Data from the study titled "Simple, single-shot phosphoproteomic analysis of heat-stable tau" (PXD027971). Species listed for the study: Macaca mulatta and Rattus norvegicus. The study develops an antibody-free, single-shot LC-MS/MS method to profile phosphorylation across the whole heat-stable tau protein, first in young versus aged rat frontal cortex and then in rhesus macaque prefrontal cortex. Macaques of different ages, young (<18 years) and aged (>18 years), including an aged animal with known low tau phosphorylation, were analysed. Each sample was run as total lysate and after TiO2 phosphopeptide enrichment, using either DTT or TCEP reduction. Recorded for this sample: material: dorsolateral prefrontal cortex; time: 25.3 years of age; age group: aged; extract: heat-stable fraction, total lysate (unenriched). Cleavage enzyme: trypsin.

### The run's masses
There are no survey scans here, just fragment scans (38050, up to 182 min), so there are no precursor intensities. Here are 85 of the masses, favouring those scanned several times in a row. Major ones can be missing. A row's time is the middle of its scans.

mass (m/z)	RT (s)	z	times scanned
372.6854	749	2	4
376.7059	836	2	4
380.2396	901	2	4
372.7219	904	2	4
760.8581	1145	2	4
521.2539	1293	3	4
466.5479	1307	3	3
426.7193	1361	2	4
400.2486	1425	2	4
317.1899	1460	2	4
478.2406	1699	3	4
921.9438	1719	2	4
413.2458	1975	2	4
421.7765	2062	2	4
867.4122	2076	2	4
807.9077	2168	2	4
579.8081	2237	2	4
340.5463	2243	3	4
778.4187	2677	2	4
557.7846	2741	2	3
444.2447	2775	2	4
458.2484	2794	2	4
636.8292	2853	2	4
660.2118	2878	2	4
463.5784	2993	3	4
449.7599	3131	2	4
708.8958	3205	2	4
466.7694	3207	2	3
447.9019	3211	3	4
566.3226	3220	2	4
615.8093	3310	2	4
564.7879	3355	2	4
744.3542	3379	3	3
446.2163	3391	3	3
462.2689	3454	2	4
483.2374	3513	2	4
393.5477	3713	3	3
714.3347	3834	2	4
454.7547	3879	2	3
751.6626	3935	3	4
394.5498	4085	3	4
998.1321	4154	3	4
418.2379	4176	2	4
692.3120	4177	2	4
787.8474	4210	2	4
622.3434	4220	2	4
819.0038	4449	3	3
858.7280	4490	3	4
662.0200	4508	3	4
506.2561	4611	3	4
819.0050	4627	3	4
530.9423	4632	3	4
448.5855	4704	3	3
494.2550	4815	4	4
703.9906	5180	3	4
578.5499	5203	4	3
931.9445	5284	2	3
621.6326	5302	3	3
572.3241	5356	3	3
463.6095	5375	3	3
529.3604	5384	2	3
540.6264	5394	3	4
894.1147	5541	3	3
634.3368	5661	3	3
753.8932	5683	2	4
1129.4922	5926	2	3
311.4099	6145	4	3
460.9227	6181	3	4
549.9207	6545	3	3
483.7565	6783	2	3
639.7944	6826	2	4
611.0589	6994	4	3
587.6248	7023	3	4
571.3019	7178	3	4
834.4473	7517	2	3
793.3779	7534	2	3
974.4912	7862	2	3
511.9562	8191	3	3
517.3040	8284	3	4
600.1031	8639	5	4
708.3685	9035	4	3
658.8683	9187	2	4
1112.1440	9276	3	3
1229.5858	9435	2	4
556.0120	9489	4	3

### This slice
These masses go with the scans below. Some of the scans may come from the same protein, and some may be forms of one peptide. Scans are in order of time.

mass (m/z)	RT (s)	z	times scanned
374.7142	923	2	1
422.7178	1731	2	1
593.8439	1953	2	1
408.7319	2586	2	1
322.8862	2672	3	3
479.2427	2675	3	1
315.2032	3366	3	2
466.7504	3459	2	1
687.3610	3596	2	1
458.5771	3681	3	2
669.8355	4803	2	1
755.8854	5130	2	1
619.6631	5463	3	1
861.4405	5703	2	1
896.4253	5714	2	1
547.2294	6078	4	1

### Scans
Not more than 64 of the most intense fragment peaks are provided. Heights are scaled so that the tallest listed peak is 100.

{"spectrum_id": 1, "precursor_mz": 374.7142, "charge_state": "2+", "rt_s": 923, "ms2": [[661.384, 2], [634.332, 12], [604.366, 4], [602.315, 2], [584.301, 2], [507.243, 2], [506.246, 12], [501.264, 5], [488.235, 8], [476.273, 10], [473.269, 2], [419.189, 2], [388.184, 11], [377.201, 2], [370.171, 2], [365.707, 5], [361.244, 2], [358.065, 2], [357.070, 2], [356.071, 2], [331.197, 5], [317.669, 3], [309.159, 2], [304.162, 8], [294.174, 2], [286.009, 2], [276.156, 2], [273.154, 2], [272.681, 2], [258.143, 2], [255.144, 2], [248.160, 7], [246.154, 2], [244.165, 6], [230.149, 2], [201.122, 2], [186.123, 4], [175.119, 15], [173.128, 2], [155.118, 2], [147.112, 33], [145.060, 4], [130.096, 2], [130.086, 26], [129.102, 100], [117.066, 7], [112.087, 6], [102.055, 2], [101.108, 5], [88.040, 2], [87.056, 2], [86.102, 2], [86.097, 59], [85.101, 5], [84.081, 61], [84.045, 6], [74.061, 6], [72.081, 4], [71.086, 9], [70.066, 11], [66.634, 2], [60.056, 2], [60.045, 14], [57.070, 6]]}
Fragment annotation: a1 60.045, Imm-T 74.061, Imm-K-NH3 84.081, Imm-L/I 86.097, Imm-D 88.040, Imm-K 101.108, a2 117.066, y1-H2O 129.102, y1-NH3 130.086, b2 145.060, y1 147.112, y2-H2O 230.149, y2 248.160, b3-H2O 255.144, b3 273.154, y5-NH3++ 294.174, y6++ 331.197, y3 361.244, precursor-H2O++ 365.707, b4-H2O 370.171, b4 388.184, a5 473.269, y4 476.273, b5 501.264, b6-H2O 584.301, b6 602.315, y5 604.366, y6 661.384
Top candidate: SGKDLTK, probability 0.99

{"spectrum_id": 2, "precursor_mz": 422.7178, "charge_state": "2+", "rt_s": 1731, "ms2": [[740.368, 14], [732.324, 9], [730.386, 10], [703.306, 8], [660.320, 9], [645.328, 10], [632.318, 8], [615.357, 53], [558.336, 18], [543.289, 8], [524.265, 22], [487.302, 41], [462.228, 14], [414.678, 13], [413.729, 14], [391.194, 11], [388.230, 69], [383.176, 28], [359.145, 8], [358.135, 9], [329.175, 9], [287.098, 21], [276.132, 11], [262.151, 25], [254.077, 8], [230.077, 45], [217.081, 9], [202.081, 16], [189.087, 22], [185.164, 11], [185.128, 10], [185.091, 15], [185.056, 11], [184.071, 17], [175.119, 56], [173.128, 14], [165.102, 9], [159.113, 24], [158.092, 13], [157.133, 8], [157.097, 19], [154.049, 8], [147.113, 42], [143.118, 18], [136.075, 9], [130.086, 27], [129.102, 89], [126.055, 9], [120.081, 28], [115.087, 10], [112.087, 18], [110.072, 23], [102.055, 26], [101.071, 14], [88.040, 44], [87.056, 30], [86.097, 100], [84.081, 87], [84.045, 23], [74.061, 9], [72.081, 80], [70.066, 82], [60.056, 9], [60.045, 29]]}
Fragment annotation: Imm-V 72.081, a1 87.056, Imm-D 88.040, Imm-R-NH3 112.087, y1-NH3 158.092, y1 175.119, a2 202.081, b2 230.077, b3 287.098, b4 358.135, y4 388.230, y5 487.302, y6 558.336, y7 615.357, y8 730.386
Top candidate: NDGAVGGVR, probability 0.99

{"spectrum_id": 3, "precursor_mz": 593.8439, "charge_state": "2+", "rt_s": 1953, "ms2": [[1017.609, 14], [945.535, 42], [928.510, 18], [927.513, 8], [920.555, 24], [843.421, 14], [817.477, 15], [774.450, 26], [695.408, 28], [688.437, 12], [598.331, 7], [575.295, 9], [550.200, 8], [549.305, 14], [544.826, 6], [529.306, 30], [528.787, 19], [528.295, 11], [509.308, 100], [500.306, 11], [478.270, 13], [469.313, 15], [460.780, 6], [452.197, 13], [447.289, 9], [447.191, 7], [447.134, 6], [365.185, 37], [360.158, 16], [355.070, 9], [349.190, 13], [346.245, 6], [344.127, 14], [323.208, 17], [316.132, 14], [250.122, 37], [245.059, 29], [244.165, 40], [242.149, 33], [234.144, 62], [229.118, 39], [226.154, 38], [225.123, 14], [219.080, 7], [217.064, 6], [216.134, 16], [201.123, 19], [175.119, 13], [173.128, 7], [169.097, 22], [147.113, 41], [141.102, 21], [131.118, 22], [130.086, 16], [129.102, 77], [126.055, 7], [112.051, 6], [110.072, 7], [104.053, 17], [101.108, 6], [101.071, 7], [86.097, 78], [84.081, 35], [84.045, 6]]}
Fragment annotation: Imm-E-H2O 84.045, Imm-K-NH3 84.081, Imm-L/I 86.097, Imm-Q 101.071, Imm-K 101.108, y1-H2O 129.102, y1-NH3 130.086, y1 147.113, b2-NH3 225.123, b2 242.149, y3 346.245, y4 447.289, y9-H2O++ 528.295, y9-NH3++ 528.787, y6 688.437, y7 817.477, y8-NH3 928.510, y8 945.535
Top candidate: IQQELQTAKK, probability 0.99

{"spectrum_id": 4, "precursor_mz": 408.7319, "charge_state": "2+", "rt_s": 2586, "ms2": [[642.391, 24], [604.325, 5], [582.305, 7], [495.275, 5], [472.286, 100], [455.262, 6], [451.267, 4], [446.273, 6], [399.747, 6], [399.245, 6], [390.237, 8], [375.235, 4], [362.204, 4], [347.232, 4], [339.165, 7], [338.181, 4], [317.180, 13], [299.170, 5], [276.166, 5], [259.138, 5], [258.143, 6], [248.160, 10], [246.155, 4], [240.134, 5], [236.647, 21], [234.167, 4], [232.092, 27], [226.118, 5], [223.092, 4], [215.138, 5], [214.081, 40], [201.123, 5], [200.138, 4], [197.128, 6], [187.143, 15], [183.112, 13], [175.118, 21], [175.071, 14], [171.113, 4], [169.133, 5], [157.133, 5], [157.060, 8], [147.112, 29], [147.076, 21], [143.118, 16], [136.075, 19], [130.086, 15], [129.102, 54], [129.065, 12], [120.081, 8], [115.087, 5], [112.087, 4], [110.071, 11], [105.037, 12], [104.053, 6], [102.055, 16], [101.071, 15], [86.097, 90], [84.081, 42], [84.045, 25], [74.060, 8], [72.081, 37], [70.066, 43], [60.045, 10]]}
Fragment annotation: a1 60.045, Imm-P 70.066, Imm-V 72.081, Imm-T 74.060, Imm-L/I 86.097, Imm-R-NH3 112.087, GL-CO internal 143.118, a2 147.076, b2-H2O 157.060, PV-CO internal 169.133, GL internal 171.113, b2 175.071, y1 175.118, VT-H2O internal 183.112, PV internal 197.128, VT internal 201.123, b3-H2O 214.081, b3 232.092, y4++ 236.647, SGL-H2O internal 240.134, SGL internal 258.143, y2-NH3 259.138, y2 276.166, y3 375.235, y4-NH3 455.262, y4 472.286, y6 642.391
Top candidate: SSGLPVTR, probability 0.99

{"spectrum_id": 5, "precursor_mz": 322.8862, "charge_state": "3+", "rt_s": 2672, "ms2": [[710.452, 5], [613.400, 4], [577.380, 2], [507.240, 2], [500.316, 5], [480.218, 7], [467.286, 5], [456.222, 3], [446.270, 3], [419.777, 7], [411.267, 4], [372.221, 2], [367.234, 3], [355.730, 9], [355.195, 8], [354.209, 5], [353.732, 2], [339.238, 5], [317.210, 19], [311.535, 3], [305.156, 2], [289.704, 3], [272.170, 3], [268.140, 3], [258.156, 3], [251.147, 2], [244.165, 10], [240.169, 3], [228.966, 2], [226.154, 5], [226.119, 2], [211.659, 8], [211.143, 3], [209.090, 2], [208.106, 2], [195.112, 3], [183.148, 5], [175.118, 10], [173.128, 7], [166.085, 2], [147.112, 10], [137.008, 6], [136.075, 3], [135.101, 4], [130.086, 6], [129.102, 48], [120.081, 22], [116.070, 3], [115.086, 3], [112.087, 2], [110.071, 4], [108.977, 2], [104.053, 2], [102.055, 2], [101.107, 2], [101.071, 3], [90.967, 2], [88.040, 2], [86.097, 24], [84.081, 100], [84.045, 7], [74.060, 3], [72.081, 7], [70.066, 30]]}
Fragment annotation: Imm-P 70.066, y1++ 74.060, Imm-Q-NH3 84.045, Imm-K-NH3 84.081, Imm-L/I 86.097, Imm-Q 101.071, a1 101.107, b2++ 129.102, y1-NH3 130.086, y1 147.112, PL-CO internal 183.148, PL internal 211.143, QP internal 226.119, y2-H2O 226.154, b2-NH3 240.169, y2 244.165, b5-NH3++ 289.704, precursor-NH3+++ 317.210, KPL internal 339.238, b6-NH3++ 353.732, y3-NH3 355.195, y6++ 355.730, y3 372.221, y7-NH3++ 411.267, y7++ 419.777, y4 500.316, y5 613.400, y6 710.452
Top candidate: KKPLKQPK, probability 0.99

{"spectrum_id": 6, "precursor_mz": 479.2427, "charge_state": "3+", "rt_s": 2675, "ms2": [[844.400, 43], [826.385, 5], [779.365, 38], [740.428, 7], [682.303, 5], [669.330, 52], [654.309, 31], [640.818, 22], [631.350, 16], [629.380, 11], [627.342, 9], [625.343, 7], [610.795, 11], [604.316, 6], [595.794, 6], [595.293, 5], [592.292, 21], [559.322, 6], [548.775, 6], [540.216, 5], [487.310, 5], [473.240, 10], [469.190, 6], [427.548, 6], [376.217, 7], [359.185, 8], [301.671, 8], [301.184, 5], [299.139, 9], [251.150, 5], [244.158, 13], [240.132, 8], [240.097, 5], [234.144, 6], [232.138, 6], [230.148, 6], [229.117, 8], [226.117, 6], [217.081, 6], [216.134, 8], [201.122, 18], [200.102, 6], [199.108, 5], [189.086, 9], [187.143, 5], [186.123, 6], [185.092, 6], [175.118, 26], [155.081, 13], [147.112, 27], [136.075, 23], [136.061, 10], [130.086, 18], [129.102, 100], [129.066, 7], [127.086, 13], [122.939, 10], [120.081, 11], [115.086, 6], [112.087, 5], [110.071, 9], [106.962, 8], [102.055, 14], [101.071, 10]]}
Fragment annotation: Imm-R-NH3 112.087, y1 175.118, b2-NH3 199.108, b2 216.134, y4++ 244.158, y5++ 301.671, y6++ 359.185, y8++ 473.240, y4 487.310, y11++ 610.795, y12++ 654.309
Top candidate: KSSTSIDDDVGRR, probability 0.99

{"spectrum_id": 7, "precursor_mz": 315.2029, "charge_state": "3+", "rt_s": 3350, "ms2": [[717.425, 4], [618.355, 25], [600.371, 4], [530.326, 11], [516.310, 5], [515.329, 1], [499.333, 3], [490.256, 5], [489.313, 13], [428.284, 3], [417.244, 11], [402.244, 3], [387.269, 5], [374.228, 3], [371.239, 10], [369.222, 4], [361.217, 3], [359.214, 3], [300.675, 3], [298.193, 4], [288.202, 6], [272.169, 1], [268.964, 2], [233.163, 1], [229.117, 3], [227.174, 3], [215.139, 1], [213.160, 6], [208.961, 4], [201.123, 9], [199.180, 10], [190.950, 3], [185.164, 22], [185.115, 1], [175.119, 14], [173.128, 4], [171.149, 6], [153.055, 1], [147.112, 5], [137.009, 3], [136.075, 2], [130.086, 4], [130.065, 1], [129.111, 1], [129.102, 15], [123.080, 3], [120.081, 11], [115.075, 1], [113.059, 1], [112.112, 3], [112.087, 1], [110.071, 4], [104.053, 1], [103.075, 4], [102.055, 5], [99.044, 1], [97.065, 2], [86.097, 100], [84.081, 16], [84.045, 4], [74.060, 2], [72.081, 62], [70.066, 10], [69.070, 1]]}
Fragment annotation: Imm-V 72.081, y1++ 74.060, Imm-E-H2O 84.045, Imm-K-NH3 84.081, Imm-L/I 86.097, Imm-E 102.055, Imm-R-NH3 112.087, y1-H2O 129.102, y1-NH3 130.086, y1 147.112, LV-CO internal 185.164, a2 199.180, VE-CO internal 201.123, LV internal 213.160, b2 227.174, VE internal 229.117, y5-H2O++ 300.675, y6++ 359.214, y4 489.313, y5 618.355, y6 717.425
Top candidate: LLVESVRK, probability 0.90

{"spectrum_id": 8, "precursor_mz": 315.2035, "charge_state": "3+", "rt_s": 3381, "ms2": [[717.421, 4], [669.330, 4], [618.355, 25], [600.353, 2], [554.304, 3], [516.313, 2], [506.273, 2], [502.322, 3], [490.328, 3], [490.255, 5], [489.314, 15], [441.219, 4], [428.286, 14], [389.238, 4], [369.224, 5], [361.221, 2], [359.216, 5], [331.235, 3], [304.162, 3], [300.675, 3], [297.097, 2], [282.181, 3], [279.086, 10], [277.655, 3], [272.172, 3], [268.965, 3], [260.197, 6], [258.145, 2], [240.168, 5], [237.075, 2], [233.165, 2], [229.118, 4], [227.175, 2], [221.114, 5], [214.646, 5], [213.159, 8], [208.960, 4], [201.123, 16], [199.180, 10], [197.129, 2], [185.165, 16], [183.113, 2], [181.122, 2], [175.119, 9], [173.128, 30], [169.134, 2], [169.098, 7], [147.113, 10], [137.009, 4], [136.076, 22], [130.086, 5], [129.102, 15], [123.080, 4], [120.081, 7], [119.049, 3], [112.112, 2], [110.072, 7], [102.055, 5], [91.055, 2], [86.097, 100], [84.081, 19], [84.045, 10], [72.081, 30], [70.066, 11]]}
Same precursor as scan 7. Shared peaks include scan 7's b2, y1, y4, y5, y6 and y6++.
Fragment annotation: Imm-V 72.081, Imm-E-H2O 84.045, Imm-K-NH3 84.081, Imm-L/I 86.097, Imm-E 102.055, y1-H2O 129.102, y1-NH3 130.086, y1 147.113, a2 199.180, b2 227.175, y5-H2O++ 300.675, y6++ 359.216, y4 489.314, y5 618.355, y6 717.421
Top candidate: LLVESVRK, probability 0.98

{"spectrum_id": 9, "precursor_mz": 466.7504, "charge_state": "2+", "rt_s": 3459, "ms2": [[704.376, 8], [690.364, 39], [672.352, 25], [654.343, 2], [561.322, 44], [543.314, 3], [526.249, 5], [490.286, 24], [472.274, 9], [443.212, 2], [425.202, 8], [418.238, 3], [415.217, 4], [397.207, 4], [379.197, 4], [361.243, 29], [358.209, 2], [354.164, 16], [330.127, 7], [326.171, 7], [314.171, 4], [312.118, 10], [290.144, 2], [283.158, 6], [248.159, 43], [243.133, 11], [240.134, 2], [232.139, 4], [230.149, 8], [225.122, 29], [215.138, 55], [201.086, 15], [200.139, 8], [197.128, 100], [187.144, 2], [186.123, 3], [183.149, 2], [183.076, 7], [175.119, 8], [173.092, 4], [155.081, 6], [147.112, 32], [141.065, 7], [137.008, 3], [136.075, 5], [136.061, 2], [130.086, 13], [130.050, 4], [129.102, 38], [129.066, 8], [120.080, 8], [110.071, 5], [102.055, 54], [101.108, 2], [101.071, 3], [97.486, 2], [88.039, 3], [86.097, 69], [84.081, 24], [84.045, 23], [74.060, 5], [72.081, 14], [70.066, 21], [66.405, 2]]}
Fragment annotation: Imm-T 74.060, Imm-E-H2O 84.045, Imm-K-NH3 84.081, Imm-L/I 86.097, Imm-K 101.108, a1 102.055, y1-H2O 129.102, y1-NH3 130.086, y1 147.112, EA-CO internal 173.092, EA-H2O internal 183.076, EA internal 201.086, a2 215.138, b2-H2O 225.122, y2-H2O 230.149, b2 243.133, y2 248.159, EAE-H2O internal 312.118, LEA internal 314.171, EAE internal 330.127, b3-H2O 354.164, y3 361.243, a4 415.217, b4-H2O 425.202, b4 443.212, y4-H2O 472.274, y4 490.286, y5-H2O 543.314, y5 561.322, y6-H2O 672.352, y6 690.364
Top candidate: ELEAELTK, probability 0.99

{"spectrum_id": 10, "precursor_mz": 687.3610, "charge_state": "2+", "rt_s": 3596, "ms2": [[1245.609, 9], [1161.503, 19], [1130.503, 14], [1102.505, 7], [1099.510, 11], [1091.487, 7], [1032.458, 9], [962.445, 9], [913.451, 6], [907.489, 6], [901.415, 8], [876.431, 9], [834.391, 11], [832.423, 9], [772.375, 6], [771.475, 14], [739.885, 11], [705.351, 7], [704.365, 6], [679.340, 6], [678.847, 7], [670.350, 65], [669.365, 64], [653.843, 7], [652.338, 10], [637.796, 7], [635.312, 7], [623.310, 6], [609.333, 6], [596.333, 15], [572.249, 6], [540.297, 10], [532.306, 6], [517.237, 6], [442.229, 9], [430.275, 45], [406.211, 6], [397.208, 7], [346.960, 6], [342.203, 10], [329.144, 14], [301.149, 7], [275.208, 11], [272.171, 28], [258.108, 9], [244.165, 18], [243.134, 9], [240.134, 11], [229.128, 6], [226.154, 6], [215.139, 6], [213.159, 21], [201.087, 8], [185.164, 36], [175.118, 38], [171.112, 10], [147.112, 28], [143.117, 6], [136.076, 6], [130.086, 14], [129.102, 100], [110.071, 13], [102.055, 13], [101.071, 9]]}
Fragment annotation: Imm-Q 101.071, Imm-E 102.055, y1-H2O 129.102, y1-NH3 130.086, y1 147.112, y2 275.208, b3 301.149, b4-NH3 397.208, y5 532.306, y11++ 623.310, precursor-NH3++ 678.847, y7 832.423, b8 913.451, b10 1099.510, y11 1245.609
Top candidate: KGDLQWNAGEKK, probability 0.90

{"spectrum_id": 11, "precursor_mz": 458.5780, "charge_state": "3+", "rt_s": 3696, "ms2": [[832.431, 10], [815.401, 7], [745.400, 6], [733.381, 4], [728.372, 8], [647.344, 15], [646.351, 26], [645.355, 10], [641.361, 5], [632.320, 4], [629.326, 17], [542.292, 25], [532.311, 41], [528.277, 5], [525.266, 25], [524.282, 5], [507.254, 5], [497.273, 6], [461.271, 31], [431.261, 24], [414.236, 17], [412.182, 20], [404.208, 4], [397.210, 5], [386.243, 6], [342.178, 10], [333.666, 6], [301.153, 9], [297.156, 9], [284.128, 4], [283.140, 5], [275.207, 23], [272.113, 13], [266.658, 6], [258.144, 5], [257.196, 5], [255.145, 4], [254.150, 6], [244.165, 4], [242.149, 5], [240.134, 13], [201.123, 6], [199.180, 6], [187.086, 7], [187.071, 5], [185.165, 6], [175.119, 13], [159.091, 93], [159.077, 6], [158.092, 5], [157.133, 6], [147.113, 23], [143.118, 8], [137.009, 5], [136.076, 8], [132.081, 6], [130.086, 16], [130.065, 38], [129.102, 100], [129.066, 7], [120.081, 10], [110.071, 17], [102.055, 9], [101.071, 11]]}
Same neutral mass as scan 10, at another charge, but 2 min later. The peaks in common include that scan's b3, y1, y2, y5 and y7.
Fragment annotation: Imm-Q 101.071, Imm-E 102.055, AG internal 129.066, y1-H2O 129.102, y1-NH3 130.086, y1 147.113, GE-CO internal 159.077, Imm-W 159.091, GE internal 187.071, LQ internal 242.149, y2-H2O 257.196, y5-NH3++ 258.144, y5++ 266.658, y2 275.207, b3-H2O 283.140, b3 301.153, y3-H2O 386.243, b4-NH3 397.210, b4 414.236, y4 461.271, b5-H2O 524.282, b5-NH3 525.266, y5 532.311, b5 542.292, y6-NH3 629.326, y6 646.351, b6 728.372, y7-NH3 815.401, y7 832.431
Top candidate: KGDLQWNAGEKK, probability 0.99

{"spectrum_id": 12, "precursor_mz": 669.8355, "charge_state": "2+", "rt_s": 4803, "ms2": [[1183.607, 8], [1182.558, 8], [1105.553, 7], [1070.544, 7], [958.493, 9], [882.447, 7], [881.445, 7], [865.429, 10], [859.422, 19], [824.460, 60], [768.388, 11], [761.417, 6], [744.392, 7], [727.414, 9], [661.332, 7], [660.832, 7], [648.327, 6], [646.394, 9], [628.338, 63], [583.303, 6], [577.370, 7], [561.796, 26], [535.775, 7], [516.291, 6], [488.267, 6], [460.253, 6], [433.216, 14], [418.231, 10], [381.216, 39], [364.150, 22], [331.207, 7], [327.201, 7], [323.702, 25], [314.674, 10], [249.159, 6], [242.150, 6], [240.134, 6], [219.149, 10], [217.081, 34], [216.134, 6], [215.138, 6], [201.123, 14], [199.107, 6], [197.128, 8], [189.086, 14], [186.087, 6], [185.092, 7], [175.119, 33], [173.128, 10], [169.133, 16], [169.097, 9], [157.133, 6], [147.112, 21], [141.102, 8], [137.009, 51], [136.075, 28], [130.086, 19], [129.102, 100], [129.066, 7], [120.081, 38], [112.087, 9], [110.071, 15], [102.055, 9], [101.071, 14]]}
Fragment annotation: Imm-E 102.055, Imm-R-NH3 112.087, Imm-F 120.081, y1 175.119, a2 189.086, b2 217.081, y5++ 323.702, b3 364.150, y6++ 381.216, y8++ 488.267, y4-NH3 516.291, y9++ 561.796, y5 646.394, precursor-H2O++ 660.832, precursor-H2O++ isotope 661.332, y6-NH3 744.392, y6 761.417, y7-NH3 859.422, y8-NH3 958.493, y9-NH3 1105.553
Top candidate: SEFVDDITTRR, probability 0.99
Likely also present: SSKPTKPAASDLPVPAEGVR/3 at m/z 669.70, with y3 331.207, y4 460.253, y6 628.338, y8 824.460, b11 1070.544

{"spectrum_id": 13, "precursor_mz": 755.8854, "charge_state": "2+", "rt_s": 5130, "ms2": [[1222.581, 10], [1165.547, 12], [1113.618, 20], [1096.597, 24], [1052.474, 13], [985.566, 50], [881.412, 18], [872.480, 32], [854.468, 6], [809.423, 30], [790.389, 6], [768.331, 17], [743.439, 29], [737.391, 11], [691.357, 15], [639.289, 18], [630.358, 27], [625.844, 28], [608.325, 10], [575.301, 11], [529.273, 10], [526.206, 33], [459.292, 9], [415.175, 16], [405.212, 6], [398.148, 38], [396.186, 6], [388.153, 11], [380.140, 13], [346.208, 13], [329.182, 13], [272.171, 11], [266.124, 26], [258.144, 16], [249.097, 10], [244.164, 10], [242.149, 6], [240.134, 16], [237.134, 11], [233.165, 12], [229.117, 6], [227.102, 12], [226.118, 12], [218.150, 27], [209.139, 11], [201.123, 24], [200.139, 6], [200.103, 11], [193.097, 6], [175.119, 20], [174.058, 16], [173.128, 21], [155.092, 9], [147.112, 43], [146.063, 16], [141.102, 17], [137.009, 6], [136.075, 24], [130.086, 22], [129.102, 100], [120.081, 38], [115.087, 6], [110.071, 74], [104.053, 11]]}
Fragment annotation: Imm-M 104.053, Imm-H 110.071, y1-H2O 129.102, y1-NH3 130.086, y1 147.112, QA internal 200.103, y2-H2O 200.139, y2-NH3 201.123, y2 218.150, QL internal 242.149, HQ internal 266.124, y3-NH3 329.182, y3 346.208, b3-H2O 380.140, b3 398.148, y4 459.292, b4 526.206, y11++ 625.844, y6 630.358, b5 639.289, y7 743.439, b6 768.331, y8-H2O 854.468, y8 872.480, b7 881.412, y9 985.566, b9 1052.474, y10-NH3 1096.597, y10 1113.618
Top candidate: MEHQLELGNLQAK, probability 0.99

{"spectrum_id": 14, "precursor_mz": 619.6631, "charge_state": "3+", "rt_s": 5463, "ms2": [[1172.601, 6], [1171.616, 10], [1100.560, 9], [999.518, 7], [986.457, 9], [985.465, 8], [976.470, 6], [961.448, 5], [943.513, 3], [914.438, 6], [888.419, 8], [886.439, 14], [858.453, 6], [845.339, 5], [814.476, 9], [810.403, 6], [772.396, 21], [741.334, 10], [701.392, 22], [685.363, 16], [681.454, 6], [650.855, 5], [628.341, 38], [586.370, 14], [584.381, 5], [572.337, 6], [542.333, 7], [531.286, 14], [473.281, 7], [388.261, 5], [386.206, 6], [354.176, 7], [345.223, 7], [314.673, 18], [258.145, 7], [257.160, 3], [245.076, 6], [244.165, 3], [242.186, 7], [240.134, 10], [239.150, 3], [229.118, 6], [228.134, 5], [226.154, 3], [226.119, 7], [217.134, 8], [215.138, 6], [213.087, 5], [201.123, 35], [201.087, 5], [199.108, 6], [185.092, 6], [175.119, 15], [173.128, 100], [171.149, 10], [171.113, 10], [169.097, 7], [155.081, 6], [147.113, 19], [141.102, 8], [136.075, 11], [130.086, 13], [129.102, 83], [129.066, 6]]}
Fragment annotation: GA internal 129.066, y1-H2O 129.102, y1-NH3 130.086, y1 147.113, GP internal 155.081, a2 173.128, b2 201.123, TL internal 215.138, PGA internal 226.119, LN internal 228.134, DL internal 229.118, LK internal 242.186, ED internal 245.076, y2-H2O 257.160, y2-NH3 258.145, y6++ 314.673, PGAQ internal 354.176, y3-NH3 386.206, y5 531.286, y6 628.341, y7 685.363, y8 772.396, b8 858.453, y9 886.439, y10 999.518, y11 1100.560, y12 1171.616, b11 1172.601
Top candidate: SLEDLKATLNSGPGAQQK, probability 0.99

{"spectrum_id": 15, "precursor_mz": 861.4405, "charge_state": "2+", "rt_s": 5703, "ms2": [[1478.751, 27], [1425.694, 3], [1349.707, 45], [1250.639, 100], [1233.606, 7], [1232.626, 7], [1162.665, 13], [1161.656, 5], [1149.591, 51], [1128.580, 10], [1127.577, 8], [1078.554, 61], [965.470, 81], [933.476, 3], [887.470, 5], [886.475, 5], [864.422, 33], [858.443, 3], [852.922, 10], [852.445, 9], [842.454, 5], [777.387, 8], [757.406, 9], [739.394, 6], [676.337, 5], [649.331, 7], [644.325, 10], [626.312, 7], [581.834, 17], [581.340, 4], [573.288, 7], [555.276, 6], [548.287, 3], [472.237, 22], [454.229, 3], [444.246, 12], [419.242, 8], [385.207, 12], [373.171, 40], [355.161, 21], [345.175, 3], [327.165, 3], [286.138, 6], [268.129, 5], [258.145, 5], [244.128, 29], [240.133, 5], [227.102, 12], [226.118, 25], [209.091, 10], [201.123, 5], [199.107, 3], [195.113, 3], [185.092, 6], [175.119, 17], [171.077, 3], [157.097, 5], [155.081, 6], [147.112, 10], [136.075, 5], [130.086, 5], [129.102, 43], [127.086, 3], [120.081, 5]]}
Fragment annotation: y1 175.119, VT internal 201.123, b2-H2O 226.118, b2-NH3 227.102, KE-H2O internal 240.133, b2 244.128, KE internal 258.145, a3 345.175, b3-H2O 355.161, b3 373.171, y3 419.242, a4 444.246, b4-H2O 454.229, b4 472.237, y4 548.287, b5-H2O 555.276, b5 573.288, b6-H2O 626.312, b6 644.325, y5 649.331, b7-H2O 739.394, b7 757.406, y6 777.387, precursor-NH3++ 852.922, y7 864.422, y8 965.470, y9 1078.554, y10 1149.591, y11-H2O 1232.626, y11-NH3 1233.606, y11 1250.639, y12 1349.707, y13 1478.751
Top candidate: DKEVTALTSQTEMLR, probability 0.99

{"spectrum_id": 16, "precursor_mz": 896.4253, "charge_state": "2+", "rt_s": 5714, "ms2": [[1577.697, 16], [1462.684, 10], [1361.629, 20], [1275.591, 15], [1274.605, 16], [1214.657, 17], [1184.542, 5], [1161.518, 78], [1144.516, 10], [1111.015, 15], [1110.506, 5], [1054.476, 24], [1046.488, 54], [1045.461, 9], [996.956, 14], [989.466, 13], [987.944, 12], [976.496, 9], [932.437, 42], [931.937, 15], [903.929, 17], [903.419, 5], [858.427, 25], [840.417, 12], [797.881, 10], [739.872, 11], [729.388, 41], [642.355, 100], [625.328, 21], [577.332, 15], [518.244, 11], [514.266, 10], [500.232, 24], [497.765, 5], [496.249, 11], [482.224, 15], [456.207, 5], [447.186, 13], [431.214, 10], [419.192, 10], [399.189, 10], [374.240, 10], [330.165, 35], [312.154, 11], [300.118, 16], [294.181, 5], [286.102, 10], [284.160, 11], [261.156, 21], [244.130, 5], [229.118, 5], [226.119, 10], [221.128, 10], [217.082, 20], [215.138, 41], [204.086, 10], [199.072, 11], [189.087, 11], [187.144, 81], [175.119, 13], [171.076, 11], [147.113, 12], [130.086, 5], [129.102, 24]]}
Fragment annotation: y1-H2O 129.102, y1-NH3 130.086, y1 147.113, TS-H2O internal 171.076, a2 187.144, TS internal 189.087, DT-H2O internal 199.072, b2 215.138, DT internal 217.082, LD internal 229.118, y2-NH3 244.130, y2 261.156, b3-H2O 312.154, b3 330.165, y3 374.240, b4 431.214, PGNLN internal 496.249, b5-H2O 500.232, b5 518.244, y6-NH3 625.328, y6 642.355, y7 729.388, y8-H2O 840.417, y8 858.427, y9 989.466, b10-H2O 1045.461, y10 1046.488, y11 1161.518, y12 1274.605, y13 1361.629, y14 1462.684, y15 1577.697
Top candidate: TLDTSIDGMESPGNLNK, probability 0.99

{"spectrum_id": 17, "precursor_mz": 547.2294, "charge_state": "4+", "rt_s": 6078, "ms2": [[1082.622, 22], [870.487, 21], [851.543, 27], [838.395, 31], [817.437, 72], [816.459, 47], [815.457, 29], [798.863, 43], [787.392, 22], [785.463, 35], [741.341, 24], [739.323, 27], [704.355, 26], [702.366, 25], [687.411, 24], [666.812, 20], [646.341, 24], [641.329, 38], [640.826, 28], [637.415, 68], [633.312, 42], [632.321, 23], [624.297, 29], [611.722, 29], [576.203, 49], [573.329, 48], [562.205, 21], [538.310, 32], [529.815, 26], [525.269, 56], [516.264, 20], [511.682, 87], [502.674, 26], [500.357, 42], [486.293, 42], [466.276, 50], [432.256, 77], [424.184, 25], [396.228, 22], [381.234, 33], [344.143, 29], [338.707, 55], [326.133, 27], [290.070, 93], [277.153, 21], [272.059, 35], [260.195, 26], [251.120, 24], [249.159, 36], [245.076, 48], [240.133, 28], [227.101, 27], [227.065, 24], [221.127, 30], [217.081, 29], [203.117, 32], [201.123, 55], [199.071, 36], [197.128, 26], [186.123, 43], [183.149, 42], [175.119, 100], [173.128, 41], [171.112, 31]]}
Fragment annotation: y2 260.195, y4 486.293, b8-H2O++ 502.674, b8++ 511.682, b9++ 576.203, b10++ 611.722, y6 702.366
Top candidate: HSWHDEDDEAFDESPELK, probability 0.90

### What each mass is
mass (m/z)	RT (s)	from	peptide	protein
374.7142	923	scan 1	SGKDLTK	SET
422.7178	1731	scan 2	NDGAVGGVR	CLIP2
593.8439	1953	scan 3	IQQELQTAKK	CHMP4A
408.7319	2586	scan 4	SSGLPVTR	PCLO
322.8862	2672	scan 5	KKPLKQPK	Coiled-coil domain-containing protein 72 (F7H2I7)
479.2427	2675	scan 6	KSSTSIDDDVGRR	PCLO
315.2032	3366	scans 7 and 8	LLVESVRK	CLIP2
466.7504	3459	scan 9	ELEAELTK	PCLO
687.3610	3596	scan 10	KGDLQWNAGEKK	SNAP91
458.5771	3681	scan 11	KGDLQWNAGEKK	SNAP91
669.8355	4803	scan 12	SEFVDDITTRR	PCLO
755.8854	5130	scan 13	MEHQLELGNLQAK	CLIP2
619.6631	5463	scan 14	SLEDLKATLNSGPGAQQK	CLIP2
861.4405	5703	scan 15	DKEVTALTSQTEMLR	CLIP2
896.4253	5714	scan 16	TLDTSIDGMESPGNLNK	Aftiphilin clathrin-binding box domain-containing protein (G7NA67)
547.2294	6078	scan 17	HSWHDEDDEAFDESPELK	PCLO

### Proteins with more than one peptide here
- Scans 2, 7, 8, 13, 14 and 15: 5 peptides of CAP-Gly domain containing linker protein 2 (CLIP2, I2CUS1). These scans cover residues 120-128, 419-426, 627-644, 658-670 and 836-850 of its 1046 residues.
- Scans 4, 6, 9, 12 and 17: 5 peptides of Protein piccolo (PCLO, F7HKA9). These scans cover residues 1475-1485, 1592-1622, 2302-2309 and 2447-2454 of its 5181 residues.